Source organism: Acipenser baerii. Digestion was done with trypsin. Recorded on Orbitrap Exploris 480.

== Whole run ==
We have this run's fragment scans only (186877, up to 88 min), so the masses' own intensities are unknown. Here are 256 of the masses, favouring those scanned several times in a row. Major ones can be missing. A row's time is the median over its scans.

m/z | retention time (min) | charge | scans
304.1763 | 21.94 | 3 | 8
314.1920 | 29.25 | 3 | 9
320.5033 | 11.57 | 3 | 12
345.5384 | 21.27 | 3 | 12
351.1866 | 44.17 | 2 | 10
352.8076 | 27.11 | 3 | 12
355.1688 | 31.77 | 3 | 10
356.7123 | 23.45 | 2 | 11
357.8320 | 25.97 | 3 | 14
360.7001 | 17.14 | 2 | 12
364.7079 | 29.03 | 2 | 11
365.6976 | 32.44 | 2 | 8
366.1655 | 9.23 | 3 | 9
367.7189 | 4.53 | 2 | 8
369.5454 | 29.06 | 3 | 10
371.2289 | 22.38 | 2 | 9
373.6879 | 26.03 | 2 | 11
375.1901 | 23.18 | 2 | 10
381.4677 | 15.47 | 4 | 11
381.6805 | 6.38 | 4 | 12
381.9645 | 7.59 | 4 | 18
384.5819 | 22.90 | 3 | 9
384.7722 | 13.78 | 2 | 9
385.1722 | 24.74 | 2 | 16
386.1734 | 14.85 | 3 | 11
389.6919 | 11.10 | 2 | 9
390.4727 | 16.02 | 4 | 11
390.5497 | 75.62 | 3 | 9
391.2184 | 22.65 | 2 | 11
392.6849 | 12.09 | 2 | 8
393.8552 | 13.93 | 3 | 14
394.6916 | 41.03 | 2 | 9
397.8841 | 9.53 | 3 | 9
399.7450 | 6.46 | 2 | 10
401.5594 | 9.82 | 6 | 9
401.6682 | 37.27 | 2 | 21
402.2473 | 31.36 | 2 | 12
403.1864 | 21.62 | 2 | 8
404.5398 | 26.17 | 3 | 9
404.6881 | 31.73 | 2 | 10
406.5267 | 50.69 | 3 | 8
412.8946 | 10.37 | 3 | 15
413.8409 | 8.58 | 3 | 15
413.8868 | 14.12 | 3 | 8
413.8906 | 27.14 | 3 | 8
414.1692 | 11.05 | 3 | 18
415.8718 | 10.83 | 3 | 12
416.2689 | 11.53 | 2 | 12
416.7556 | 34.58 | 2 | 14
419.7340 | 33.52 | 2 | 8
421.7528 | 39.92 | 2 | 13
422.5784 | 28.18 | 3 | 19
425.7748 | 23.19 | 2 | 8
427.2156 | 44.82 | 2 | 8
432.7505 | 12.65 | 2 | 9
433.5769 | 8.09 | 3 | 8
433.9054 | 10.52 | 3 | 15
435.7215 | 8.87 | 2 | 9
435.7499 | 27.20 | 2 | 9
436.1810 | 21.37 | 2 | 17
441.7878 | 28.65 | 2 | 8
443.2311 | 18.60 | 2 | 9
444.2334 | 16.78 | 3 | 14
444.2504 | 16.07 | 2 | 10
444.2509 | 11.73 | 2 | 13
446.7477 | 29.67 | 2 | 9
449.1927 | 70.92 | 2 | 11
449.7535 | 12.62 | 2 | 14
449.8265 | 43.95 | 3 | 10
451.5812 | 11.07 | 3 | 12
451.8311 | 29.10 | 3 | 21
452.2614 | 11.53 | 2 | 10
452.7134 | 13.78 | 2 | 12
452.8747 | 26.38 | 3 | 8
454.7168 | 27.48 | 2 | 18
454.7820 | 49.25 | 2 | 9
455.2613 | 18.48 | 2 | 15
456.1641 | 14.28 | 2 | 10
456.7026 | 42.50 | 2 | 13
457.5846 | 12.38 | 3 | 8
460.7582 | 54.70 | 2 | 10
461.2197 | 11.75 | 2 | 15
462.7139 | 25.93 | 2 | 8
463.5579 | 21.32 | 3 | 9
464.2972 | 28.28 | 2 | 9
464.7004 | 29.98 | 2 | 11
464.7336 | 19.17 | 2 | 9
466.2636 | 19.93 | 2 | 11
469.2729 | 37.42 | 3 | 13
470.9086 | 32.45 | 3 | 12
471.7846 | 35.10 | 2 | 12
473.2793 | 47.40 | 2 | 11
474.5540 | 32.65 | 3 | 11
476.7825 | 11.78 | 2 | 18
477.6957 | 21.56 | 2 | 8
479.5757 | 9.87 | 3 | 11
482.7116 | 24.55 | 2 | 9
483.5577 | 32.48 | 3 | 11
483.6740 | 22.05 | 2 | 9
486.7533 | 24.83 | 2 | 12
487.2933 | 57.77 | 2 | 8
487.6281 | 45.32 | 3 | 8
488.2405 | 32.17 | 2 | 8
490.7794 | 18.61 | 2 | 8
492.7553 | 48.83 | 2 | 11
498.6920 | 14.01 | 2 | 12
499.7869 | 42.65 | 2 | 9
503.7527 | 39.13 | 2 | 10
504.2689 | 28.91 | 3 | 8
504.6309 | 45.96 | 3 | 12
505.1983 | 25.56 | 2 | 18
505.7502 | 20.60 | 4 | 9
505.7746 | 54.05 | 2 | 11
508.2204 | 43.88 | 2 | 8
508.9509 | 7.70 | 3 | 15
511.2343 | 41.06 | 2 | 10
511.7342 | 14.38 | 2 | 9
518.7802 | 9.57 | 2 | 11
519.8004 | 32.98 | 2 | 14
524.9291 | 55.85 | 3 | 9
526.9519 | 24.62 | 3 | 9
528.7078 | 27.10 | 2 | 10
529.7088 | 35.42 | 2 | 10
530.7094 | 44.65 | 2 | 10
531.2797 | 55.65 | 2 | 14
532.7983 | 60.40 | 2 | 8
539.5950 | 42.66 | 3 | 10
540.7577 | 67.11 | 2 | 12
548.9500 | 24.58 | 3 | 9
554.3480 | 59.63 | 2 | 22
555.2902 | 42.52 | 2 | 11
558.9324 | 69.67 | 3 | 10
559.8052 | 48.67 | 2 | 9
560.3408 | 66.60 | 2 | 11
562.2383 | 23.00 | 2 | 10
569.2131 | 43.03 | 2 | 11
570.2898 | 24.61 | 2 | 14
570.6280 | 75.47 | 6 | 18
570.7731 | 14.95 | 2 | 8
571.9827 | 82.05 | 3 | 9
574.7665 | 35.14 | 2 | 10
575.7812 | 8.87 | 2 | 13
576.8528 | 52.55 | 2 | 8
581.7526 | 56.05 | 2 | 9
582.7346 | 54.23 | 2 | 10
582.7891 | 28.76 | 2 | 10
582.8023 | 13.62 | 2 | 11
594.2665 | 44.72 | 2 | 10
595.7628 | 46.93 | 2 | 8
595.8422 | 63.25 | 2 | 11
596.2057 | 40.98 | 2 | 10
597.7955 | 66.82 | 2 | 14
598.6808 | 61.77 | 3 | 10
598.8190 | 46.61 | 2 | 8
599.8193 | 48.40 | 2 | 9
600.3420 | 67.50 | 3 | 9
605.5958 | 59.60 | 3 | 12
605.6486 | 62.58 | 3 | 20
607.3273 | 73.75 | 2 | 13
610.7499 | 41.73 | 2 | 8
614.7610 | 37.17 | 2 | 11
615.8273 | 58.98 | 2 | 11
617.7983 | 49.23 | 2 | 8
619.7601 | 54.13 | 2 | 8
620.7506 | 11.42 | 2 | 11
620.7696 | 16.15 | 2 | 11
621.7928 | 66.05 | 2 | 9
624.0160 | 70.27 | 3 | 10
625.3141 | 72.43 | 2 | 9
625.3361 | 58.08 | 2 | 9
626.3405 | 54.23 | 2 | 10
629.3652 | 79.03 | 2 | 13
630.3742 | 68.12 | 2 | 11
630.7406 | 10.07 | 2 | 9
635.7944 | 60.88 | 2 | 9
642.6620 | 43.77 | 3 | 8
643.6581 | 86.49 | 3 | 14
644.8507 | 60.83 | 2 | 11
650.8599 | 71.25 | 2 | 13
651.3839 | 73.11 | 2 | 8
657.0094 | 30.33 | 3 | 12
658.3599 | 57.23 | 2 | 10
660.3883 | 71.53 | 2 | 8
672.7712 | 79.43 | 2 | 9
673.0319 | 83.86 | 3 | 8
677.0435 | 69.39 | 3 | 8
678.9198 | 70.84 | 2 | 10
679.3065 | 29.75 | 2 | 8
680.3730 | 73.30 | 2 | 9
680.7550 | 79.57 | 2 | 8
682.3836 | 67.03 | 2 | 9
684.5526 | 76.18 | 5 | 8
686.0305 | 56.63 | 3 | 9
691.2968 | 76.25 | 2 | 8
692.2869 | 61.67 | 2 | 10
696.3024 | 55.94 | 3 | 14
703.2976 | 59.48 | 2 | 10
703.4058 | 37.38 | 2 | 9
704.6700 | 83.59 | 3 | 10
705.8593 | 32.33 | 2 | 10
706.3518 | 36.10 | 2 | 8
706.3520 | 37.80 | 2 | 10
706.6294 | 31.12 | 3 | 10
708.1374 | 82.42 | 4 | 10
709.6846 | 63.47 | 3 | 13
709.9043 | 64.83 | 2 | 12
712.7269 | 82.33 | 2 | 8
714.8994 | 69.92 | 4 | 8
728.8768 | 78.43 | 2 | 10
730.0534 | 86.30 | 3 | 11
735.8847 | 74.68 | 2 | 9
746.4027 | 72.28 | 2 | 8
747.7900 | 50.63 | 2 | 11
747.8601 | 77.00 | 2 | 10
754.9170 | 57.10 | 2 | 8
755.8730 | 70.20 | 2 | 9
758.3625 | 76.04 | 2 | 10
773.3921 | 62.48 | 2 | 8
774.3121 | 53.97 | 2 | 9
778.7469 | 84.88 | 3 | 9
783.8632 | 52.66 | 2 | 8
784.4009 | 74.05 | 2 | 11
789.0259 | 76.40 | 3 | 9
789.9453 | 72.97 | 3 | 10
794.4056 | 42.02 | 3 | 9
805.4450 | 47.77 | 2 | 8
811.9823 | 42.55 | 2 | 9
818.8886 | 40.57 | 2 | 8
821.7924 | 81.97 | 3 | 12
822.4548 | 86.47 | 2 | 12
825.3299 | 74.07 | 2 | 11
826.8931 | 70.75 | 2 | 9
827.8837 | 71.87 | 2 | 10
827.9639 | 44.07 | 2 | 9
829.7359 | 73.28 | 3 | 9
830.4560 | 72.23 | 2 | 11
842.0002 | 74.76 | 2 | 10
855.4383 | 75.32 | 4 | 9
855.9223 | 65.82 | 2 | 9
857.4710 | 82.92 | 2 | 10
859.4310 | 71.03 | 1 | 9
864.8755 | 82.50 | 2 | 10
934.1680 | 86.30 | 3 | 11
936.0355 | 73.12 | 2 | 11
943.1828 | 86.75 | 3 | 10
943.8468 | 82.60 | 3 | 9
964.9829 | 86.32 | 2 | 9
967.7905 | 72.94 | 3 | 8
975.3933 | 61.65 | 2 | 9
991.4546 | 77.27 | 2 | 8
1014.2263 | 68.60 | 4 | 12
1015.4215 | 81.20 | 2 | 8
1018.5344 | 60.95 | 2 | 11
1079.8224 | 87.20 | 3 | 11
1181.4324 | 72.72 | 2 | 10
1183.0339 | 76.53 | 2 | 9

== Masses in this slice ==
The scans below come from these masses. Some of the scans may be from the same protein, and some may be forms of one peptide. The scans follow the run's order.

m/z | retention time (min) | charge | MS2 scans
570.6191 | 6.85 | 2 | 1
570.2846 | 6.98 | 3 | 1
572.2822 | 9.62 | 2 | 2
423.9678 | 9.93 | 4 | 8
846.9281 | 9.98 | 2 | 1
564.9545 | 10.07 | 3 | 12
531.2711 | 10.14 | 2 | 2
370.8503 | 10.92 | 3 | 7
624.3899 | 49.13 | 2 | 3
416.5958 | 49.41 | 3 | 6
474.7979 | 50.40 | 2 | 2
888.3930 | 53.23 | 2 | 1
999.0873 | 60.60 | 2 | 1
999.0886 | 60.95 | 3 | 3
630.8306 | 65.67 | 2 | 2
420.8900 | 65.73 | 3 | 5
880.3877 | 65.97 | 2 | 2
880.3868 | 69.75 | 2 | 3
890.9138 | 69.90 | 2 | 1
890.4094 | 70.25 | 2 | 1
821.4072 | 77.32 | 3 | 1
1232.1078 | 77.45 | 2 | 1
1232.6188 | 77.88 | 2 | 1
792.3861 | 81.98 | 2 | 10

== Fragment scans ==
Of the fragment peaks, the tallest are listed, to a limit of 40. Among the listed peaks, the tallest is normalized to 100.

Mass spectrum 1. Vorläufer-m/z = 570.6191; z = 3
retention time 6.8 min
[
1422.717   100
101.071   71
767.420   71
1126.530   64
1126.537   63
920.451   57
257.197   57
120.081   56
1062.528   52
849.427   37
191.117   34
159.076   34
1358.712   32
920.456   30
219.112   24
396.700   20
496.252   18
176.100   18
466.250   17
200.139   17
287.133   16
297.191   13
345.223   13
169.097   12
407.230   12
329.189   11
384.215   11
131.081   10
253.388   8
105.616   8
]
Putative IDs:
- TGQPAKPM[Oxidation]DPSLAHSR via the M+1 peak, 60%
From: Zona pellucida AX (ZPAX, A0A1S6PDB2, Acipenser ruthenus), if the peptide is right
Assignments: 101.071 -> Q immonium | 131.081 -> a2 | 159.076 -> b2 | 287.133 -> b3 | 297.191 -> internal PAK | 384.215 -> y7 2+ | 767.420 -> y7 | 1062.528 -> b11-CH4SO | 1126.530 -> b11 | 1422.717 -> y13

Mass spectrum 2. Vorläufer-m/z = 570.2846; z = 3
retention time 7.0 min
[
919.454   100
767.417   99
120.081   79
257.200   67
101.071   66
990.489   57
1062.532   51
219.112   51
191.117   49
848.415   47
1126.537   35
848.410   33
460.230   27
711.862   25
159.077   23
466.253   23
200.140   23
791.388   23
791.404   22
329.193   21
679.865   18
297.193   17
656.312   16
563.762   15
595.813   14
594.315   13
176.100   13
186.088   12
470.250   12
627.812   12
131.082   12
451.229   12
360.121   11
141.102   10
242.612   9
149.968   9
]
Putative IDs:
- TGQPAKPM[Oxidation]DPSLAHSR, 90%
From: Zona pellucida AX (ZPAX, A0A1S6PDB2, Acipenser ruthenus)
Assignments: 101.071 -> Q immonium | 131.082 -> a2 | 159.077 -> b2 | 297.193 -> internal PAK | 360.121 -> internal PM[Oxidation]D | 470.250 -> y4 | 563.762 -> b11 2+ | 627.812 -> y11 2+ | 656.312 -> internal PAKPM[Oxidation]D | 679.865 -> y13-CH4SO 2+ | 711.862 -> y13 2+ | 767.417 -> y7 | 1062.532 -> y10-CH4SO | 1126.537 -> b11

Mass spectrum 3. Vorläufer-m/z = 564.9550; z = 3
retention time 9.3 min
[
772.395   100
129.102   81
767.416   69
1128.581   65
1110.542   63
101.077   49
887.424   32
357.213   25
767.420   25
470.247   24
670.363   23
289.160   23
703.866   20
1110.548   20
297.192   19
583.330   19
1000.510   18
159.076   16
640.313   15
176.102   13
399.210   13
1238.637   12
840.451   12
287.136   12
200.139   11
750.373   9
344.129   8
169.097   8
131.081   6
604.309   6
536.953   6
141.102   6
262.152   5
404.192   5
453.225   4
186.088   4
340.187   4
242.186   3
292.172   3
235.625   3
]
Compared with scan 2, the neutral mass is about 15.99 Da lighter. The peaks in common include that scan's b2, y4 and y7. Moved by the same mass, divided by the ion's charge: scan 2's y13 2+ to 703.866.
Putative IDs:
- TGQPAKPMDPSLAHSR, 99%
From: Zona pellucida AX (ZPAX, A0A1S6PDB2, Acipenser ruthenus)
Assignments: 131.081 -> a2 | 159.076 -> b2 | 235.625 -> y4 2+ | 262.152 -> y2 | 287.136 -> b3 | 292.172 -> y5 2+ | 297.192 -> internal PAK | 344.129 -> internal PMD | 399.210 -> y3 | 453.225 -> y4-NH3 | 470.247 -> y4 | 640.313 -> internal PAKPMD | 670.363 -> y6 | 703.866 -> y13 2+ | 767.416 -> y7 | 1238.637 -> y11

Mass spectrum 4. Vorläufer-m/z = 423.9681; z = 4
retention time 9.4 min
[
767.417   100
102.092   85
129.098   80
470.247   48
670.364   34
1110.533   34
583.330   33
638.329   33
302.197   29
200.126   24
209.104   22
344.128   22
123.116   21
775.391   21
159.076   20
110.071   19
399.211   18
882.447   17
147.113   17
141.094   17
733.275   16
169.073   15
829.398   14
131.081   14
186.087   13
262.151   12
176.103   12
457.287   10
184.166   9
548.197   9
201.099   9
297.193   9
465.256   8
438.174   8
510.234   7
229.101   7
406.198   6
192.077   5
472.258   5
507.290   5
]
Same neutral mass as scan 3, at another charge and at about the same time. Shared peaks include that scan's b2, y2, y3, y4, y6 and y7.
Putative IDs:
- TGQPAKPMDPSLAHSR, 99%
From: Zona pellucida AX (ZPAX, A0A1S6PDB2, Acipenser ruthenus)
Assignments: 110.071 -> H immonium | 131.081 -> a2 | 159.076 -> b2 | 262.151 -> y2 | 297.193 -> internal PAK | 344.128 -> internal PMD | 399.211 -> y3 | 470.247 -> y4 | 670.364 -> y6 | 767.417 -> y7 | 882.447 -> y8 | 1110.533 -> b11

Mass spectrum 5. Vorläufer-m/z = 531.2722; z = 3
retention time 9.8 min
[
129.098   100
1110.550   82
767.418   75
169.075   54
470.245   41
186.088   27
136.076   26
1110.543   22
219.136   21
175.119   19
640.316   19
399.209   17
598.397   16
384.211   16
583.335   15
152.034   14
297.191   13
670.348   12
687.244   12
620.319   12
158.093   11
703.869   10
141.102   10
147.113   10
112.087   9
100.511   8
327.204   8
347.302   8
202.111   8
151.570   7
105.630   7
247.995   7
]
Relative to scan 3, this peptide measures about 101.05 Da lighter. Recurring here: scan 3's y3, y4, y7 and y13 2+. Moved by the same mass: scan 3's b3 to 186.088 (b2 here).
Putative IDs:
- GQPAKPMDPSLAHSR, 99%
From: Zona pellucida AX (ZPAX, A0A1S6PDB2, Acipenser ruthenus)
Assignments: 112.087 -> R-NH3 immonium | 158.093 -> a2 | 175.119 -> y1 | 186.088 -> b2 | 297.191 -> internal PAK | 384.211 -> y7 2+ | 399.209 -> y3 | 470.245 -> y4 | 583.335 -> y5 | 640.316 -> internal PAKPMD | 703.869 -> y13 2+ | 767.418 -> y7 | 1110.543 -> y10

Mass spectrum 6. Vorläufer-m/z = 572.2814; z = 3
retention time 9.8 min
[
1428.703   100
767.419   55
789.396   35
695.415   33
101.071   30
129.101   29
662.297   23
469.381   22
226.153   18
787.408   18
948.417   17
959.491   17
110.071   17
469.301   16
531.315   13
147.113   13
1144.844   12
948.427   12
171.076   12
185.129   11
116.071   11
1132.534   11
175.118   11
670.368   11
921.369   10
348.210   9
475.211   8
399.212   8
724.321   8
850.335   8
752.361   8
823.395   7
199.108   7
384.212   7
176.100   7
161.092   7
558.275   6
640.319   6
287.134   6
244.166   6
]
Putative IDs:
- TGQPAKPMDPSLAHSR, carrying a sodium ion in place of a proton (+21.982 Da) at an undetermined site, 40%
From: Zona pellucida AX (ZPAX, A0A1S6PDB2, Acipenser ruthenus), if the peptide is right
Assignments: 101.071 -> Q immonium | 110.071 -> H immonium | 175.118 -> y1 | 287.134 -> b3 | 384.212 -> y7 2+ | 399.212 -> y3 | 662.297 -> internal PAKPMD[Cation:Na] | 670.368 -> y6 | 767.419 -> y7 | 948.417 -> b9 | 1132.534 -> y10 | 1428.703 -> y13

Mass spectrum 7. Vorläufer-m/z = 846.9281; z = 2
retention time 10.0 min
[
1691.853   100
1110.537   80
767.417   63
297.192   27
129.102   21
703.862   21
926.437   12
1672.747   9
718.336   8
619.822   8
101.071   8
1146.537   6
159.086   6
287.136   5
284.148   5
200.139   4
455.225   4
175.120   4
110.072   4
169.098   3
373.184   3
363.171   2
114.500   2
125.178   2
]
The same neutral mass as scan 3, in a different charge state. Shared peaks include scan 3's b3, y7 and y13 2+.
Putative IDs:
- TGQPAKPMDPSLAHSR, 90%
From: Zona pellucida AX (ZPAX, A0A1S6PDB2, Acipenser ruthenus)
Assignments: 101.071 -> Q immonium | 110.072 -> H immonium | 169.098 -> internal PA | 175.120 -> y1 | 200.139 -> internal AK | 287.136 -> b3 | 297.192 -> internal PAK | 455.225 -> b5 | 619.822 -> y11 2+ | 703.862 -> y13 2+ | 767.417 -> y7 | 926.437 -> b9 | 1110.537 -> b11

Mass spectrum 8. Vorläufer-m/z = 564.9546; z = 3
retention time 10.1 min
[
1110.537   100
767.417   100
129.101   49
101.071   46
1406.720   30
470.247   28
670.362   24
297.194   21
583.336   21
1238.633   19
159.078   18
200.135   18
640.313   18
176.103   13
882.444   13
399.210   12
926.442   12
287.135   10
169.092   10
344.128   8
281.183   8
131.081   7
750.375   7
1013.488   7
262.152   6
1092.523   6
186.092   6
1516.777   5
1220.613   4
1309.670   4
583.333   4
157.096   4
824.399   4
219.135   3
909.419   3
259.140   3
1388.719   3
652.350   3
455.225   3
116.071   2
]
The same neutral mass as scan 7, at another charge and at about the same time. The peaks in common include that scan's b3, b5, b9 and y7.
Putative IDs:
- TGQPAKPMDPSLAHSR, 99%
From: Zona pellucida AX (ZPAX, A0A1S6PDB2, Acipenser ruthenus)
Assignments: 101.071 -> Q immonium | 131.081 -> a2 | 159.078 -> b2 | 259.140 -> a3 | 262.152 -> y2 | 287.135 -> b3 | 297.194 -> internal PAK | 344.128 -> internal PMD | 399.210 -> y3 | 455.225 -> b5 | 470.247 -> y4 | 583.333 -> y5 | 640.313 -> internal PAKPMD | 652.350 -> y6-H2O | 670.362 -> y6 | 767.417 -> y7 | 882.444 -> y8 | 909.419 -> b9-NH3 | 926.442 -> b9 | 1013.488 -> y9 | 1092.523 -> b11-H2O | 1220.613 -> y11-H2O | 1238.633 -> y11 | 1309.670 -> y12 | 1388.719 -> y13-H2O | 1406.720 -> y13 | 1516.777 -> y14-H2O

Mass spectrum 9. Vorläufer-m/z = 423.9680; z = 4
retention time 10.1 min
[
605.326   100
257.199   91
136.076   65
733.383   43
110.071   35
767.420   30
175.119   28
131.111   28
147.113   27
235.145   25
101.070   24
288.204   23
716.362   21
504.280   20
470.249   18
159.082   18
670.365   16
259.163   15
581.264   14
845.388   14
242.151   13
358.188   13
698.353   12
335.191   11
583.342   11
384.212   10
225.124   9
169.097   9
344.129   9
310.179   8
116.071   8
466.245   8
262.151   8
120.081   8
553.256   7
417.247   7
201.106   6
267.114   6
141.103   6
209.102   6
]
The same neutral mass as scan 3, at another charge. Shared peaks include scan 3's y2, y4, y6 and y7.
Putative IDs:
- TGQPAKPMDPSLAHSR, 90%
From: Zona pellucida AX (ZPAX, A0A1S6PDB2, Acipenser ruthenus)
Assignments: 101.070 -> Q immonium | 110.071 -> H immonium | 175.119 -> y1 | 262.151 -> y2 | 344.129 -> internal PMD | 384.212 -> y7 2+ | 470.249 -> y4 | 670.365 -> y6 | 716.362 -> b14 2+ | 767.420 -> y7

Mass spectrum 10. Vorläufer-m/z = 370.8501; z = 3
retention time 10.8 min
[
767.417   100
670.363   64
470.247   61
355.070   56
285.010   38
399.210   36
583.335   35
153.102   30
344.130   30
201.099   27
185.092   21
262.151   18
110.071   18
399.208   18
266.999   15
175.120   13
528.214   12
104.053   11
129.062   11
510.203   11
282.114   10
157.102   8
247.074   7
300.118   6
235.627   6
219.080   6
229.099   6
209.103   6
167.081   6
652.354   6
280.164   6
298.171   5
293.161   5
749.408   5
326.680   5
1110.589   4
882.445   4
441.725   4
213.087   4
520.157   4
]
Compared with scan 5, the neutral mass is about 481.27 Da lighter. The peaks in common include that scan's y1, y3, y4, y5 and y7.
Putative IDs:
- PMDPSLAHSR, 99%
From: Zona pellucida AX (ZPAX, A0A1S6PDB2, Acipenser ruthenus)
Assignments: 104.053 -> M immonium | 110.071 -> H immonium | 167.081 -> internal PS-H2O | 175.120 -> y1 | 185.092 -> internal PS | 209.103 -> internal AH | 213.087 -> internal DP | 219.080 -> internal MD-CO | 229.099 -> b2 | 235.627 -> y4 2+ | 247.074 -> internal MD | 262.151 -> y2 | 300.118 -> internal DPS | 326.680 -> y6-H2O 2+ | 344.130 -> b3 | 399.210 -> y3 | 441.725 -> y8 2+ | 470.247 -> y4 | 510.203 -> b5-H2O | 528.214 -> b5 | 583.335 -> y5 | 652.354 -> y6-H2O | 670.363 -> y6 | 749.408 -> y7-H2O | 767.417 -> y7 | 882.445 -> y8

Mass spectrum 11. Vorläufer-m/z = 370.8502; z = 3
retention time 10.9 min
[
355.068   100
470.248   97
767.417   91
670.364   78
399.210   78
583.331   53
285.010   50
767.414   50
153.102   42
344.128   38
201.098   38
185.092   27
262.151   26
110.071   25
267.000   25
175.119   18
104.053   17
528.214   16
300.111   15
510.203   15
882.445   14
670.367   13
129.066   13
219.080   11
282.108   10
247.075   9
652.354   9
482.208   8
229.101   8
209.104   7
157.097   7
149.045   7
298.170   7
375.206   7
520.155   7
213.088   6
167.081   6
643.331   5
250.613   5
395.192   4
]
Same precursor as scan 10 and at about the same time. The peaks in common include scan 10's y1, y2, y3, y4, y5, y6, y7 and y8.
Putative IDs:
- PMDPSLAHSR, 99%
From: Zona pellucida AX (ZPAX, A0A1S6PDB2, Acipenser ruthenus)
Assignments: 104.053 -> M immonium | 110.071 -> H immonium | 157.097 -> internal PS-CO | 167.081 -> internal PS-H2O | 175.119 -> y1 | 185.092 -> internal PS | 209.104 -> internal AH | 213.088 -> internal DP | 219.080 -> internal MD-CO | 229.101 -> b2 | 247.075 -> internal MD | 262.151 -> y2 | 344.128 -> b3 | 375.206 -> y7-H2O 2+ | 399.210 -> y3 | 470.248 -> y4 | 510.203 -> b5-H2O | 528.214 -> b5 | 583.331 -> y5 | 652.354 -> y6-H2O | 670.364 -> y6 | 767.417 -> y7 | 882.445 -> y8

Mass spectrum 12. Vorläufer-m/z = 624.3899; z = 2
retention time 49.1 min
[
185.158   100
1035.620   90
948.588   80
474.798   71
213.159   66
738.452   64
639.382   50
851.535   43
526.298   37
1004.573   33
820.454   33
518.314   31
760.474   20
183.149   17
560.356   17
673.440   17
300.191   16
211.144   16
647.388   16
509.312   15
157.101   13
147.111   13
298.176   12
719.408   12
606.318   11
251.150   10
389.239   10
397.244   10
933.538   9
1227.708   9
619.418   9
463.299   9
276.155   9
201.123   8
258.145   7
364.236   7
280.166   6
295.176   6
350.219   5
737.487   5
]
Putative IDs:
- VLSPLVLHIEK, 99%
From: Zona pellucida AX (ZPAX, A0A1S6PDB2, Acipenser ruthenus)
Assignments: 147.111 -> y1 | 183.149 -> internal PL-CO | 201.123 -> internal LS | 211.144 -> internal PL | 213.159 -> b2 | 251.150 -> internal LH | 258.145 -> y2-H2O | 276.155 -> y2 | 280.166 -> internal LSP-H2O | 298.176 -> internal LSP | 300.191 -> b3 | 350.219 -> internal VLH | 364.236 -> internal LHI | 389.239 -> y3 | 397.244 -> b4 | 463.299 -> internal LVLH | 474.798 -> y8 2+ | 509.312 -> y9-H2O 2+ | 518.314 -> y9 2+ | 526.298 -> y4 | 560.356 -> internal PLVLH | 639.382 -> y5 | 673.440 -> internal PLVLHI | 738.452 -> y6 | 851.535 -> y7 | 948.588 -> y8 | 1035.620 -> y9
Further peaks fit a co-eluting peptide: QIAITLAATSTR/2 at m/z 623.36, with 606.318 -> y6 | 719.408 -> y7 | 820.454 -> y8 | 933.538 -> y9 | 1004.573 -> y10

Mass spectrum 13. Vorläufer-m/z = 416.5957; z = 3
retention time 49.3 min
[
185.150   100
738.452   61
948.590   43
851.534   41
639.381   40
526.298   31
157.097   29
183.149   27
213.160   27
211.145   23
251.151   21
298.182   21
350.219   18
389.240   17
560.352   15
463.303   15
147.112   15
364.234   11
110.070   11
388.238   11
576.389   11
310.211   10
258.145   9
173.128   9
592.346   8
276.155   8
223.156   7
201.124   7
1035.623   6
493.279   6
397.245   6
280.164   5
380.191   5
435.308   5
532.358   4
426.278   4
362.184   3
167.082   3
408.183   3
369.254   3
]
Same neutral mass as scan 12, in a different charge state and at about the same time. Shared peaks include scan 12's y2, y3, y4, y5, y6, y7, y8 and y9.
Putative IDs:
- VLSPLVLHIEK, 99%
From: Zona pellucida AX (ZPAX, A0A1S6PDB2, Acipenser ruthenus)
Assignments: 110.070 -> H immonium | 147.112 -> y1 | 173.128 -> internal LS-CO | 183.149 -> internal PL-CO | 201.124 -> internal LS | 211.145 -> internal PL | 213.160 -> b2 | 223.156 -> internal LH-CO | 251.151 -> internal LH | 258.145 -> y2-H2O | 276.155 -> y2 | 310.211 -> internal PLV | 350.219 -> internal VLH | 362.184 -> internal HIE-H2O | 364.234 -> internal LHI | 380.191 -> internal HIE | 389.240 -> y3 | 397.245 -> b4 | 463.303 -> internal LVLH | 493.279 -> internal LHIE | 526.298 -> y4 | 560.352 -> internal PLVLH | 639.381 -> y5 | 738.452 -> y6 | 851.534 -> y7 | 948.590 -> y8 | 1035.623 -> y9

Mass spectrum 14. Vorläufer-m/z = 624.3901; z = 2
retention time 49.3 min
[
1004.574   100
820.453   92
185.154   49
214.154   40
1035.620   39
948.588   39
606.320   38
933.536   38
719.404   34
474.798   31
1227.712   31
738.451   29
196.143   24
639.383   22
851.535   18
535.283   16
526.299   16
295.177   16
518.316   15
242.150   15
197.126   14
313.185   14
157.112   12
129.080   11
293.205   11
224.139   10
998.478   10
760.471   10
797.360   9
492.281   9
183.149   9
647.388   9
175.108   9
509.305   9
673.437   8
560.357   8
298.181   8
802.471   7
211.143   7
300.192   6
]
The same neutral mass as scan 13, at another charge and at about the same time. The peaks in common include that scan's y4, y5, y6, y7, y8 and y9.
Putative IDs:
- VLSPLVLHIEK, 99%
From: Zona pellucida AX (ZPAX, A0A1S6PDB2, Acipenser ruthenus)
Assignments: 300.192 -> b3 | 474.798 -> y8 2+ | 509.305 -> y9-H2O 2+ | 518.316 -> y9 2+ | 526.299 -> y4 | 560.357 -> internal PLVLH | 639.383 -> y5 | 673.437 -> internal PLVLHI | 738.451 -> y6 | 851.535 -> y7 | 948.588 -> y8 | 1035.620 -> y9
Further peaks fit a co-eluting peptide: QIAITLAATSTR/2 at m/z 623.36, with 242.150 -> b2 | 313.185 -> b3 | 535.283 -> y5 | 606.320 -> y6 | 719.404 -> y7 | 820.453 -> y8 | 933.536 -> y9 | 1004.574 -> y10

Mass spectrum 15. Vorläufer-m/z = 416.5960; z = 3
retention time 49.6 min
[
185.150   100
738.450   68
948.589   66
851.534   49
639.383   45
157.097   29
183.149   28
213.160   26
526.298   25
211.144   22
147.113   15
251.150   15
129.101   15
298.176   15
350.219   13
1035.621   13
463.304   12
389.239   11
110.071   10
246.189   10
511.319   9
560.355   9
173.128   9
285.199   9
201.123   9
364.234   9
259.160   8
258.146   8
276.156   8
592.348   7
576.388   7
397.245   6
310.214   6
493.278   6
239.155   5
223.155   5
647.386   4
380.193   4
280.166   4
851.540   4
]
The same neutral mass as scan 14, at another charge and at about the same time. Shared peaks include that scan's y4, y5, y6, y7, y8 and y9.
Putative IDs:
- VLSPLVLHIEK, 99%
From: Zona pellucida AX (ZPAX, A0A1S6PDB2, Acipenser ruthenus)
Assignments: 110.071 -> H immonium | 129.101 -> y1-H2O | 147.113 -> y1 | 173.128 -> internal LS-CO | 183.149 -> internal PL-CO | 201.123 -> internal LS | 211.144 -> internal PL | 213.160 -> b2 | 223.155 -> internal LH-CO | 251.150 -> internal LH | 258.146 -> y2-H2O | 276.156 -> y2 | 280.166 -> internal LSP-H2O | 298.176 -> internal LSP | 310.214 -> internal PLV | 350.219 -> internal VLH | 364.234 -> internal LHI | 380.193 -> internal HIE | 389.239 -> y3 | 397.245 -> b4 | 463.304 -> internal LVLH | 493.278 -> internal LHIE | 526.298 -> y4 | 560.355 -> internal PLVLH | 639.383 -> y5 | 738.450 -> y6 | 851.534 -> y7 | 948.589 -> y8 | 1035.621 -> y9

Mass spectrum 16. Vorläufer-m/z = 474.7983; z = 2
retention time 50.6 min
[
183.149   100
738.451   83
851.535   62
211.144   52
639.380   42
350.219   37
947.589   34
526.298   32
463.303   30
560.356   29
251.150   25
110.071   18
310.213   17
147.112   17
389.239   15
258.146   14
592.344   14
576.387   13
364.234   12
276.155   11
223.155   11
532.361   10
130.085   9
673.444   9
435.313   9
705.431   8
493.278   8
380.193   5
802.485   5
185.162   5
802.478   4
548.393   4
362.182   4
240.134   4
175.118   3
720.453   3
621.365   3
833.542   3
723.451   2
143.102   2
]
Compared with scan 12, the neutral mass is about 299.18 Da lighter. The peaks in common include that scan's y1, y2, y3, y4, y5, y6 and y7.
Putative IDs:
- PLVLHIEK, 99%
From: Zona pellucida AX (ZPAX, A0A1S6PDB2, Acipenser ruthenus)
Assignments: 110.071 -> H immonium | 130.085 -> y1-NH3 | 147.112 -> y1 | 183.149 -> a2 | 211.144 -> b2 | 223.155 -> internal LH-CO | 251.150 -> internal LH | 258.146 -> y2-H2O | 276.155 -> y2 | 310.213 -> b3 | 350.219 -> internal VLH | 362.182 -> internal HIE-H2O | 364.234 -> internal LHI | 380.193 -> internal HIE | 389.239 -> y3 | 463.303 -> internal LVLH | 493.278 -> internal LHIE | 526.298 -> y4 | 532.361 -> a5 | 560.356 -> b5 | 639.380 -> y5 | 673.444 -> b6 | 738.451 -> y6 | 802.485 -> b7 | 851.535 -> y7

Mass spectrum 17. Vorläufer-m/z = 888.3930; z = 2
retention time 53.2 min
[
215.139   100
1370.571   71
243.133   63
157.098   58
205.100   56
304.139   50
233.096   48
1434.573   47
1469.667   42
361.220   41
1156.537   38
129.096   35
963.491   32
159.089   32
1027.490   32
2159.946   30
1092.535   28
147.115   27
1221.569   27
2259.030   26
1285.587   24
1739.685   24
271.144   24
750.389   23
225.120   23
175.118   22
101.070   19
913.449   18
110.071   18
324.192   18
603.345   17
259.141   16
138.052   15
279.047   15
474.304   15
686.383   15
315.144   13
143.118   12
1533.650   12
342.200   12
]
Putative IDs:
- EIVC[Methylthio]EENYM[Oxidation]EISVR, 90%
From: Zona pellucida AX (ZPAX, A0A1S6PDB2, Acipenser ruthenus)
Assignments: 175.118 -> y1 | 215.139 -> a2 | 225.120 -> b2-H2O | 243.133 -> b2 | 279.047 -> internal C[Methylthio]E | 324.192 -> b3-H2O | 342.200 -> b3 | 361.220 -> y3 | 474.304 -> y4 | 603.345 -> y5 | 686.383 -> y6-CH4SO | 750.389 -> y6 | 913.449 -> y7 | 963.491 -> y8-CH4SO | 1027.490 -> y8 | 1092.535 -> y9-CH4SO | 1156.537 -> y9 | 1221.569 -> y10-CH4SO | 1285.587 -> y10 | 1370.571 -> y11-CH4SO | 1434.573 -> y11 | 1533.650 -> y12

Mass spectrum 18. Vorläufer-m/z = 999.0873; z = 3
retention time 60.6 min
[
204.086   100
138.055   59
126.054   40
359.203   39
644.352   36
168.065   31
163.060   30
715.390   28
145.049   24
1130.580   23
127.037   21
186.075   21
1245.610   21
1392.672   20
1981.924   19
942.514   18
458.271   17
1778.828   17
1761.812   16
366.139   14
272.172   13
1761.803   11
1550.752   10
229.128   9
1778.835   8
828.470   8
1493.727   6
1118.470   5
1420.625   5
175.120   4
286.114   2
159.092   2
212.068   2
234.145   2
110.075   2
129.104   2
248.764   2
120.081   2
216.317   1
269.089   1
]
Putative IDs:
- NN[Glycan:HexNAc2Hex5]GTFDGMNLAWVSPR, 90%
From: Zona pellucida AX (ZPAX, A0A1S6PDB2, Acipenser ruthenus)
Assignments: 120.081 -> F immonium | 138.055 -> oxonium HexNAc fragment | 159.092 -> W immonium | 168.065 -> oxonium HexNAc-2H2O | 175.120 -> y1 | 186.075 -> oxonium HexNAc-H2O | 204.086 -> oxonium HexNAc | 212.068 -> b2-NH3 | 269.089 -> b3-NH3 | 272.172 -> y2 | 286.114 -> b3 | 359.203 -> y3 | 366.139 -> oxonium HexHexNAc | 458.271 -> y4 | 644.352 -> y5 | 715.390 -> y6 | 828.470 -> y7 | 942.514 -> y8 | 1118.470 -> b11-NH3 | 1130.580 -> y10 | 1245.610 -> y11 | 1392.672 -> y12 | 1420.625 -> b13 | 1493.727 -> y13 | 1550.752 -> y14 | 1778.828 -> Y0 | 1981.924 -> Y1

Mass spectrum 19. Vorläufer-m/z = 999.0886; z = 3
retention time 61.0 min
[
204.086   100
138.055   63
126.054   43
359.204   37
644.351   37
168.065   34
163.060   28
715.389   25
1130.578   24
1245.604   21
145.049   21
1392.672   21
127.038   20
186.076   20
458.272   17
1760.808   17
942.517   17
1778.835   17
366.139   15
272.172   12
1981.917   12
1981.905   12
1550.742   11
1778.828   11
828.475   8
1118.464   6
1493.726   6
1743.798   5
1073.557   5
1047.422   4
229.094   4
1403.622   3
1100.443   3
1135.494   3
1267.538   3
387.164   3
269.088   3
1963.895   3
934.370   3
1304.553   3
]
Putative IDs:
- NN[Glycan:HexNAc2Hex5]GTFDGMNLAWVSPR, 90%
From: Zona pellucida AX (ZPAX, A0A1S6PDB2, Acipenser ruthenus)
Assignments: 138.055 -> oxonium HexNAc fragment | 168.065 -> oxonium HexNAc-2H2O | 186.076 -> oxonium HexNAc-H2O | 204.086 -> oxonium HexNAc | 229.094 -> b2 | 269.088 -> b3-NH3 | 272.172 -> y2 | 359.204 -> y3 | 366.139 -> oxonium HexHexNAc | 387.164 -> b4 | 458.272 -> y4 | 644.351 -> y5 | 715.389 -> y6 | 828.475 -> y7 | 942.517 -> y8 | 1047.422 -> b10-NH3 | 1073.557 -> y9 | 1118.464 -> b11-NH3 | 1130.578 -> y10 | 1135.494 -> b11 | 1245.604 -> y11 | 1392.672 -> y12 | 1493.726 -> y13 | 1550.742 -> y14 | 1778.828 -> Y0 | 1981.905 -> Y1

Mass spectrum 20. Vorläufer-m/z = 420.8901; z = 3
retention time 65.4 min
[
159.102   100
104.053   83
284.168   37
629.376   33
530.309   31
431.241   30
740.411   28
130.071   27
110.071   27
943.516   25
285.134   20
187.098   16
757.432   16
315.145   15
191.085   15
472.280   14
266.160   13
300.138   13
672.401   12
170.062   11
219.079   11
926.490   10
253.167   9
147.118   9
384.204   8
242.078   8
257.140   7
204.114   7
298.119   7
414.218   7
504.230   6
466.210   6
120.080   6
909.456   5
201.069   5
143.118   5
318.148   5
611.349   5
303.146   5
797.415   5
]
Putative IDs:
- MSVWQVVFHK, 99%
From: Zona pellucida AX (ZPAX, A0A1S6PDB2, Acipenser ruthenus)
Assignments: 104.053 -> M immonium | 110.071 -> H immonium | 120.080 -> F immonium | 191.085 -> a2 | 201.069 -> b2-H2O | 219.079 -> b2 | 257.140 -> internal FH-CO | 266.160 -> y2-H2O | 284.168 -> y2 | 285.134 -> internal FH | 300.138 -> b3-H2O | 315.145 -> internal WQ | 318.148 -> b3 | 384.204 -> internal VFH | 414.218 -> y3-NH3 | 431.241 -> y3 | 504.230 -> b4 | 530.309 -> y4 | 629.376 -> y5 | 740.411 -> y6-NH3 | 757.432 -> y6 | 926.490 -> y7-NH3 | 943.516 -> y7

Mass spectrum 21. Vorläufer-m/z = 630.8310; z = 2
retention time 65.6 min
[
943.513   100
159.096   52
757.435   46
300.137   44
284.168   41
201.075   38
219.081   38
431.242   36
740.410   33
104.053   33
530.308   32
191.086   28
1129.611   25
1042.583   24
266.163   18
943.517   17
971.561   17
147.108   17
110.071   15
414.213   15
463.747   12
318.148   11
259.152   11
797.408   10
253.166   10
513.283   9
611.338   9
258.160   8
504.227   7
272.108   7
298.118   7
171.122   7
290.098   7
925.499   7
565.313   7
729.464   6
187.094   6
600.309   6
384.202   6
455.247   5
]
Same neutral mass as scan 20, in a different charge state and at about the same time. The peaks in common include scan 20's b2, b3, b4, y2, y3, y4, y6 and y7.
Putative IDs:
- MSVWQVVFHK, 99%
From: Zona pellucida AX (ZPAX, A0A1S6PDB2, Acipenser ruthenus)
Assignments: 104.053 -> M immonium | 110.071 -> H immonium | 191.086 -> a2 | 219.081 -> b2 | 266.163 -> y2-H2O | 284.168 -> y2 | 300.137 -> b3-H2O | 318.148 -> b3 | 384.202 -> internal VFH | 414.213 -> y3-NH3 | 431.242 -> y3 | 463.747 -> y7-NH3 2+ | 504.227 -> b4 | 513.283 -> y4-NH3 | 530.308 -> y4 | 565.313 -> y9 2+ | 740.410 -> y6-NH3 | 757.435 -> y6 | 943.513 -> y7 | 1042.583 -> y8 | 1129.611 -> y9

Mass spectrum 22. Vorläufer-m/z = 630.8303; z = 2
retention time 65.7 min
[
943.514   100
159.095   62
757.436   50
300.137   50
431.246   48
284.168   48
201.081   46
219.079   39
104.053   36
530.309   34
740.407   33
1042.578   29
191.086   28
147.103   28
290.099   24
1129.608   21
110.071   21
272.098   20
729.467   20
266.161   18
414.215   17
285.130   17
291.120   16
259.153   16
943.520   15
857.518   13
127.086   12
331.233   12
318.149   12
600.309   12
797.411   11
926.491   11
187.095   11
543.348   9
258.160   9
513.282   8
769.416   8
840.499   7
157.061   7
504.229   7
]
The same precursor as scan 21 and at about the same time. The peaks in common include scan 21's b4, y2, y3, y4, y6, y7, y8 and y9.
Putative IDs:
- MSVWQVVFHK, 99%
From: Zona pellucida AX (ZPAX, A0A1S6PDB2, Acipenser ruthenus)
Assignments: 104.053 -> M immonium | 110.071 -> H immonium | 191.086 -> a2 | 219.079 -> b2 | 266.161 -> y2-H2O | 284.168 -> y2 | 300.137 -> b3-H2O | 318.149 -> b3 | 414.215 -> y3-NH3 | 431.246 -> y3 | 504.229 -> b4 | 513.282 -> y4-NH3 | 530.309 -> y4 | 740.407 -> y6-NH3 | 757.436 -> y6 | 926.491 -> y7-NH3 | 943.514 -> y7 | 1042.578 -> y8 | 1129.608 -> y9

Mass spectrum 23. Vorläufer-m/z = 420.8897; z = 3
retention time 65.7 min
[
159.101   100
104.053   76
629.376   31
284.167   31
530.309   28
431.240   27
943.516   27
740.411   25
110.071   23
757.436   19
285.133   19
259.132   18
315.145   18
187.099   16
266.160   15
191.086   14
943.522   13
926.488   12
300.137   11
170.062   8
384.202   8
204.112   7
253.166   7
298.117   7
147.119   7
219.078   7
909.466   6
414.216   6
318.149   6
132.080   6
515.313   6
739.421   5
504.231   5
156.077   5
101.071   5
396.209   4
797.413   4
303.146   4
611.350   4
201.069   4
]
The same neutral mass as scan 21, at another charge and at about the same time. Recurring here: that scan's b2, b3, b4, y3, y4, y6 and y7.
Putative IDs:
- MSVWQVVFHK, 99%
From: Zona pellucida AX (ZPAX, A0A1S6PDB2, Acipenser ruthenus)
Assignments: 101.071 -> Q immonium | 104.053 -> M immonium | 110.071 -> H immonium | 191.086 -> a2 | 201.069 -> b2-H2O | 219.078 -> b2 | 266.160 -> y2-H2O | 285.133 -> internal FH | 300.137 -> b3-H2O | 315.145 -> internal WQ | 318.149 -> b3 | 384.202 -> internal VFH | 414.216 -> y3-NH3 | 431.240 -> y3 | 504.231 -> b4 | 530.309 -> y4 | 629.376 -> y5 | 740.411 -> y6-NH3 | 757.436 -> y6 | 926.488 -> y7-NH3 | 943.516 -> y7

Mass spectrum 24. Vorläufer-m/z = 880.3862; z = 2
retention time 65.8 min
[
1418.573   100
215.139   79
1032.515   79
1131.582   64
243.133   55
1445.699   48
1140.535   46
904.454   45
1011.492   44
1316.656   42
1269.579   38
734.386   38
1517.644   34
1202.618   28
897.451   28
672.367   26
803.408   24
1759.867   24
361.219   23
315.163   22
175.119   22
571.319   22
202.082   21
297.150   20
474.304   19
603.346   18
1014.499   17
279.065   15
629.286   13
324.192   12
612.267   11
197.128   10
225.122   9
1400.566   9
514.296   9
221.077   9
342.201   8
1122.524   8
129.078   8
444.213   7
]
Compared with scan 17, the neutral mass is about 16.01 Da lighter. The peaks in common include scan 17's b2, b3, y1, y3, y4 and y5. Shifted by that mass: scan 17's y6 to 734.386, y7 to 897.451, y8 to 1011.492, y9 to 1140.535, y10 to 1269.579.
Putative IDs:
- EIVC[Methylthio]EENYMEISVR, 99%
From: Zona pellucida AX (ZPAX, A0A1S6PDB2, Acipenser ruthenus)
Assignments: 175.119 -> y1 | 215.139 -> a2 | 225.122 -> b2-H2O | 243.133 -> b2 | 324.192 -> b3-H2O | 342.201 -> b3 | 361.219 -> y3 | 474.304 -> y4 | 603.346 -> y5 | 734.386 -> y6 | 897.451 -> y7 | 1011.492 -> y8 | 1122.524 -> y9-H2O | 1140.535 -> y9 | 1269.579 -> y10 | 1400.566 -> y11-H2O | 1418.573 -> y11 | 1517.644 -> y12

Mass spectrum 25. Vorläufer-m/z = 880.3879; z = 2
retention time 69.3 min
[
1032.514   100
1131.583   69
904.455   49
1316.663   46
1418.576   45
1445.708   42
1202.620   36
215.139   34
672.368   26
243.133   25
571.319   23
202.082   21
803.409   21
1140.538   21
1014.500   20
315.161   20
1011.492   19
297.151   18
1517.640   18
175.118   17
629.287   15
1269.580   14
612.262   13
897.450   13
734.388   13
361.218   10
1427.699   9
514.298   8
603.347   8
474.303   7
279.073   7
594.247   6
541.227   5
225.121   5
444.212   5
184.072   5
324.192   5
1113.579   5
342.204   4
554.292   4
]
Same precursor as scan 24, but 4 min later. The peaks in common include scan 24's y5, y6, y7, y8, y9, y10, y11 and y12.
Putative IDs:
- EIVC[Methylthio]EENYMEISVR, 99%
From: Zona pellucida AX (ZPAX, A0A1S6PDB2, Acipenser ruthenus)
Assignments: 175.118 -> y1 | 215.139 -> a2 | 225.121 -> b2-H2O | 243.133 -> b2 | 324.192 -> b3-H2O | 342.204 -> b3 | 361.218 -> y3 | 474.303 -> y4 | 603.347 -> y5 | 734.388 -> y6 | 897.450 -> y7 | 1011.492 -> y8 | 1140.538 -> y9 | 1269.580 -> y10 | 1418.576 -> y11 | 1517.640 -> y12
Further peaks fit a co-eluting peptide: NSIENAVQTMTGPLER/2 at m/z 880.43, with 202.082 -> b2 | 444.212 -> b4 | 514.298 -> y4 | 571.319 -> y5 | 629.287 -> b6 | 672.368 -> y6 | 803.409 -> y7 | 904.455 -> y8 | 1032.514 -> y9 | 1131.583 -> y10 | 1202.620 -> y11 | 1316.663 -> y12 | 1445.708 -> y13

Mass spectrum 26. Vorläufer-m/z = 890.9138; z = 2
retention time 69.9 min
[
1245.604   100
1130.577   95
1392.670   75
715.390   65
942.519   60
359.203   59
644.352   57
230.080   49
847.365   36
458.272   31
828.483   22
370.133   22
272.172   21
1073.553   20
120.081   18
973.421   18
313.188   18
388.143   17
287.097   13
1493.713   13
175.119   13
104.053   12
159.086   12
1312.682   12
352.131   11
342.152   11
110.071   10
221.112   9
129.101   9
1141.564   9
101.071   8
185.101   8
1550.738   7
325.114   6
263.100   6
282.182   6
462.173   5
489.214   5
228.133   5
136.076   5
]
Putative IDs:
- NN[Deamidated]GTFDGMNLAWVSPR via the M+1 peak, 70%
- N[Deamidated]NGTFDGMNLAWVSPR via the M+1 peak, 20%
From: Zona pellucida AX (ZPAX, A0A1S6PDB2, Acipenser ruthenus)
Assignments, taking the likeliest candidate: 104.053 -> M immonium | 120.081 -> F immonium | 175.119 -> y1 | 228.133 -> internal NL | 230.080 -> b2 | 263.100 -> internal FD | 272.172 -> y2 | 287.097 -> b3 | 359.203 -> y3 | 370.133 -> b4-H2O | 388.143 -> b4 | 458.272 -> y4 | 644.352 -> y5 | 715.390 -> y6 | 828.483 -> y7 | 942.519 -> y8 | 1073.553 -> y9 | 1130.577 -> y10 | 1245.604 -> y11 | 1392.670 -> y12 | 1493.713 -> y13 | 1550.738 -> y14

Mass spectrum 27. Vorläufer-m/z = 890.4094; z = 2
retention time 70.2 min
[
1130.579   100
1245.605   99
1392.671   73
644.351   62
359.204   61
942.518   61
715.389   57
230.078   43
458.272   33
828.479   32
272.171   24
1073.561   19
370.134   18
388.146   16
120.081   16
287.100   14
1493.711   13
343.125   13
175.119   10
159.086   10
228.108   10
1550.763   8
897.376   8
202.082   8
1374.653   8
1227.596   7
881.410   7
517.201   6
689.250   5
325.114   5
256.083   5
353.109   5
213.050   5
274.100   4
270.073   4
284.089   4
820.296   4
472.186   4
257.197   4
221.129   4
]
Putative IDs:
- NN[Deamidated]GTFDGMNLAWVSPR, 55%
- N[Deamidated]NGTFDGMNLAWVSPR, 40%
The fragments leave the site open.
From: Zona pellucida AX (ZPAX, A0A1S6PDB2, Acipenser ruthenus)
Assignments, taking the likeliest candidate: 120.081 -> F immonium | 175.119 -> y1 | 202.082 -> a2 | 213.050 -> b2-NH3 | 230.078 -> b2 | 270.073 -> b3-NH3 | 272.171 -> y2 | 287.100 -> b3 | 359.204 -> y3 | 370.134 -> b4-H2O | 388.146 -> b4 | 458.272 -> y4 | 517.201 -> b5-H2O | 644.351 -> y5 | 689.250 -> b7-H2O | 715.389 -> y6 | 820.296 -> b8-H2O | 828.479 -> y7 | 881.410 -> parent-H2O 2+ | 942.518 -> y8 | 1073.561 -> y9 | 1130.579 -> y10 | 1227.596 -> y11-H2O | 1245.605 -> y11 | 1374.653 -> y12-H2O | 1392.671 -> y12 | 1493.711 -> y13

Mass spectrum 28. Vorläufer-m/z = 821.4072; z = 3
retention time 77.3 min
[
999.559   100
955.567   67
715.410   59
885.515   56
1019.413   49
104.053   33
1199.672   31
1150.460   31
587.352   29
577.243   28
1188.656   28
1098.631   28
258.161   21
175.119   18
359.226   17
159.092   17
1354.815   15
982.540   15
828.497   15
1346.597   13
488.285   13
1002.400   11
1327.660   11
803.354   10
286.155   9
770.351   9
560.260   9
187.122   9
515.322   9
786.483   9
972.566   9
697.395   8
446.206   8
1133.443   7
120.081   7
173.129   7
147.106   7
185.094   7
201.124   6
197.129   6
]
Putative IDs:
- SPFNMPESEMLTVNGIQVEAIR, 99%
From: Zona pellucida AX (ZPAX, A0A1S6PDB2, Acipenser ruthenus)
Assignments: 104.053 -> M immonium | 120.081 -> F immonium | 173.129 -> internal TV-CO | 175.119 -> y1 | 185.094 -> b2 | 201.124 -> internal TV | 446.206 -> b4 | 488.285 -> y4 | 577.243 -> b5 | 587.352 -> y5 | 697.395 -> y6-H2O | 715.410 -> y6 | 803.354 -> b7 | 828.497 -> y7 | 885.515 -> y8 | 982.540 -> y9-NH3 | 999.559 -> y9 | 1002.400 -> b9-NH3 | 1019.413 -> b9 | 1098.631 -> y10 | 1133.443 -> b10-NH3 | 1150.460 -> b10 | 1199.672 -> y11 | 1346.597 -> b12-H2O

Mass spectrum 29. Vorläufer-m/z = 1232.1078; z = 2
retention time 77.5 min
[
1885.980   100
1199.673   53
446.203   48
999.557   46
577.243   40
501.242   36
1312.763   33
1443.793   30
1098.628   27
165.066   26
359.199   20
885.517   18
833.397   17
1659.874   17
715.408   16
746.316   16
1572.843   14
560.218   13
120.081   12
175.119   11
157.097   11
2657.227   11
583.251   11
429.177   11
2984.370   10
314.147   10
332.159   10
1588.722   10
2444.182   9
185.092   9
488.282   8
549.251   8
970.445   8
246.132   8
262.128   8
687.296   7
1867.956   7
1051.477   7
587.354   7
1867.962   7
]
Putative IDs:
- SPFNMPESEMLTVNGIQVEAIR via the M+1 peak, 99%
From: Zona pellucida AX (ZPAX, A0A1S6PDB2, Acipenser ruthenus)
Assignments: 120.081 -> F immonium | 157.097 -> a2 | 175.119 -> y1 | 185.092 -> b2 | 314.147 -> b3-H2O | 332.159 -> b3 | 429.177 -> b4-NH3 | 446.203 -> b4 | 488.282 -> y4 | 549.251 -> a5 | 560.218 -> b5-NH3 | 577.243 -> b5 | 587.354 -> y5 | 715.408 -> y6 | 885.517 -> y8 | 999.557 -> y9 | 1098.628 -> y10 | 1199.673 -> y11 | 1312.763 -> y12 | 1443.793 -> y13 | 1572.843 -> y14 | 1659.874 -> y15 | 1867.956 -> y17-H2O | 1885.980 -> y17

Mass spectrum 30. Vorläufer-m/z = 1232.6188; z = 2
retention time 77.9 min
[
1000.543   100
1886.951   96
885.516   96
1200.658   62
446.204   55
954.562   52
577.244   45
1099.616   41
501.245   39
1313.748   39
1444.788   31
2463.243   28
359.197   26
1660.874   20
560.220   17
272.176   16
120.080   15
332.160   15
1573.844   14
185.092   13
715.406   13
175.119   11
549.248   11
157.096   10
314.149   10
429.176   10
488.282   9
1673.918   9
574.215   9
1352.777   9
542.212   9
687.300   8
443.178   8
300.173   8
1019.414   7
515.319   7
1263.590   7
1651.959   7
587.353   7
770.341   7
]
Putative IDs:
- SPFNMPESEMLTVN[Deamidated]GIQVEAIR via the M+1 peak, 90%
From: Zona pellucida AX (ZPAX, A0A1S6PDB2, Acipenser ruthenus)
Assignments: 120.080 -> F immonium | 157.096 -> a2 | 175.119 -> y1 | 185.092 -> b2 | 314.149 -> b3-H2O | 332.160 -> b3 | 429.176 -> b4-NH3 | 443.178 -> internal PESE | 446.204 -> b4 | 488.282 -> y4 | 549.248 -> a5 | 560.220 -> b5-NH3 | 574.215 -> internal PESEM | 577.244 -> b5 | 587.353 -> y5 | 687.300 -> internal PESEML | 715.406 -> y6 | 885.516 -> y8 | 1000.543 -> y9 | 1019.414 -> b9 | 1099.616 -> y10 | 1200.658 -> y11 | 1313.748 -> y12 | 1444.788 -> y13 | 1573.844 -> y14 | 1660.874 -> y15 | 1886.951 -> y17

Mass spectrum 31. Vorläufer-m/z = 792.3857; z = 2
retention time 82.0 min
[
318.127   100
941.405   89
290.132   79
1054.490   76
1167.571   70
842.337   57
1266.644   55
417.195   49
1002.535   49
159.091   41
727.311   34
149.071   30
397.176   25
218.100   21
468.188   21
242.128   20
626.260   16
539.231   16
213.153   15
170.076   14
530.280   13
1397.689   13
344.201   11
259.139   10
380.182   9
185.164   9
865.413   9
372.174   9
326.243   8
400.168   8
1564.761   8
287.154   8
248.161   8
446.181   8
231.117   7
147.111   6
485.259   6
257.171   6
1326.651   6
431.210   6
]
Putative IDs:
- WMVLLVDTSAAC[Methylthio]TK, 99%
From: Zona pellucida AX (ZPAX, A0A1S6PDB2, Acipenser ruthenus)
Assignments: 147.111 -> y1 | 159.091 -> W immonium | 231.117 -> internal MV | 248.161 -> y2 | 290.132 -> a2 | 318.127 -> b2 | 326.243 -> internal VLL | 344.201 -> internal MVL | 417.195 -> b3 | 530.280 -> b4 | 539.231 -> y5 | 626.260 -> y6 | 727.311 -> y7 | 842.337 -> y8 | 941.405 -> y9 | 1054.490 -> y10 | 1167.571 -> y11 | 1266.644 -> y12 | 1397.689 -> y13

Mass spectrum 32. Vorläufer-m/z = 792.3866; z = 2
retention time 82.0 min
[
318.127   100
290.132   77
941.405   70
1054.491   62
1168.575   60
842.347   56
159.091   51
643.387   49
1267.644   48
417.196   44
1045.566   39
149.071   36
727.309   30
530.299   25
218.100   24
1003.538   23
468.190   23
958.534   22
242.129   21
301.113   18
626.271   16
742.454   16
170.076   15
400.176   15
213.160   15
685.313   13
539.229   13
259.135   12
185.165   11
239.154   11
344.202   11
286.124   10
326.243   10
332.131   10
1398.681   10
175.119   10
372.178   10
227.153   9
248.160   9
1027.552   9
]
Same precursor as scan 31 and at about the same time. Recurring here: that scan's b3, y2, y5, y6, y7, y8, y9 and y10.
Putative IDs:
- WMVLLVDTSAAC[Methylthio]TK, 99%
From: Zona pellucida AX (ZPAX, A0A1S6PDB2, Acipenser ruthenus)
Assignments: 159.091 -> W immonium | 185.165 -> internal VL-CO | 213.160 -> internal VL | 248.160 -> y2 | 290.132 -> a2 | 318.127 -> b2 | 326.243 -> internal VLL | 344.202 -> internal MVL | 417.196 -> b3 | 468.190 -> y4 | 539.229 -> y5 | 626.271 -> y6 | 727.309 -> y7 | 842.347 -> y8 | 941.405 -> y9 | 1054.491 -> y10

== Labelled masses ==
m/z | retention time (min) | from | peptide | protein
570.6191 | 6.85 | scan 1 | TGQPAKPM[Oxidation]DPSLAHSR via the M+1 peak (uncertain) | ZPAX, if the peptide is right
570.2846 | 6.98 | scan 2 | TGQPAKPM[Oxidation]DPSLAHSR | ZPAX
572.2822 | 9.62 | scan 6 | TGQPAKPMDPSLAHSR with a sodium ion in place of a proton (+21.982 Da) (unlocalised) (only a guess) | ZPAX, if the peptide is right
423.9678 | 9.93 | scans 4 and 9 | TGQPAKPMDPSLAHSR | ZPAX
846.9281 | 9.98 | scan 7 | TGQPAKPMDPSLAHSR | ZPAX
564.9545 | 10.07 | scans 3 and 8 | TGQPAKPMDPSLAHSR | ZPAX
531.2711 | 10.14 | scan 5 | GQPAKPMDPSLAHSR | ZPAX
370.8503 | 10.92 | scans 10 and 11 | PMDPSLAHSR | ZPAX
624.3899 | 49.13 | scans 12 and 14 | VLSPLVLHIEK | ZPAX
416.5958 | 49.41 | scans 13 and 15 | VLSPLVLHIEK | ZPAX
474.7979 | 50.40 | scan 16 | PLVLHIEK | ZPAX
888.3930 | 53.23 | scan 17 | EIVC[Methylthio]EENYM[Oxidation]EISVR | ZPAX
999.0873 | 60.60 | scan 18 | NN[Glycan:HexNAc2Hex5]GTFDGMNLAWVSPR | ZPAX
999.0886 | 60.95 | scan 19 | NN[Glycan:HexNAc2Hex5]GTFDGMNLAWVSPR | ZPAX
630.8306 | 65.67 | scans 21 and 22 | MSVWQVVFHK | ZPAX
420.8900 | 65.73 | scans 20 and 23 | MSVWQVVFHK | ZPAX
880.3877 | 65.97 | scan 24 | EIVC[Methylthio]EENYMEISVR | ZPAX
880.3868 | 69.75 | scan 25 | EIVC[Methylthio]EENYMEISVR | ZPAX
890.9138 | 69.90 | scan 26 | NN[Deamidated]GTFDGMNLAWVSPR via the M+1 peak (uncertain) | ZPAX
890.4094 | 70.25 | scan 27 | NN[Deamidated]GTFDGMNLAWVSPR (site uncertain) | ZPAX
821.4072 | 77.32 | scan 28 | SPFNMPESEMLTVNGIQVEAIR | ZPAX
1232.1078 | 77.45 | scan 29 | SPFNMPESEMLTVNGIQVEAIR via the M+1 peak | ZPAX
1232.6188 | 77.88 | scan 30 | SPFNMPESEMLTVN[Deamidated]GIQVEAIR via the M+1 peak | ZPAX
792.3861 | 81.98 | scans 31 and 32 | WMVLLVDTSAAC[Methylthio]TK | ZPAX

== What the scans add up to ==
- Scans 2, 3, 4, 5, 7, 8, 9, 10, 11, 12, 13, 14, 15, 16, 17, 18, 19, 20, 21, 22, 23, 24, 25, 26, 27, 28, 29, 30, 31 and 32: 10 peptides of Zona pellucida AX (ZPAX, A0A1S6PDB2, Acipenser ruthenus). These scans cover residues 13-26, 54-79, 94-115 and 124-164 of its 832 residues. Scans 1 and 6 may belong here too.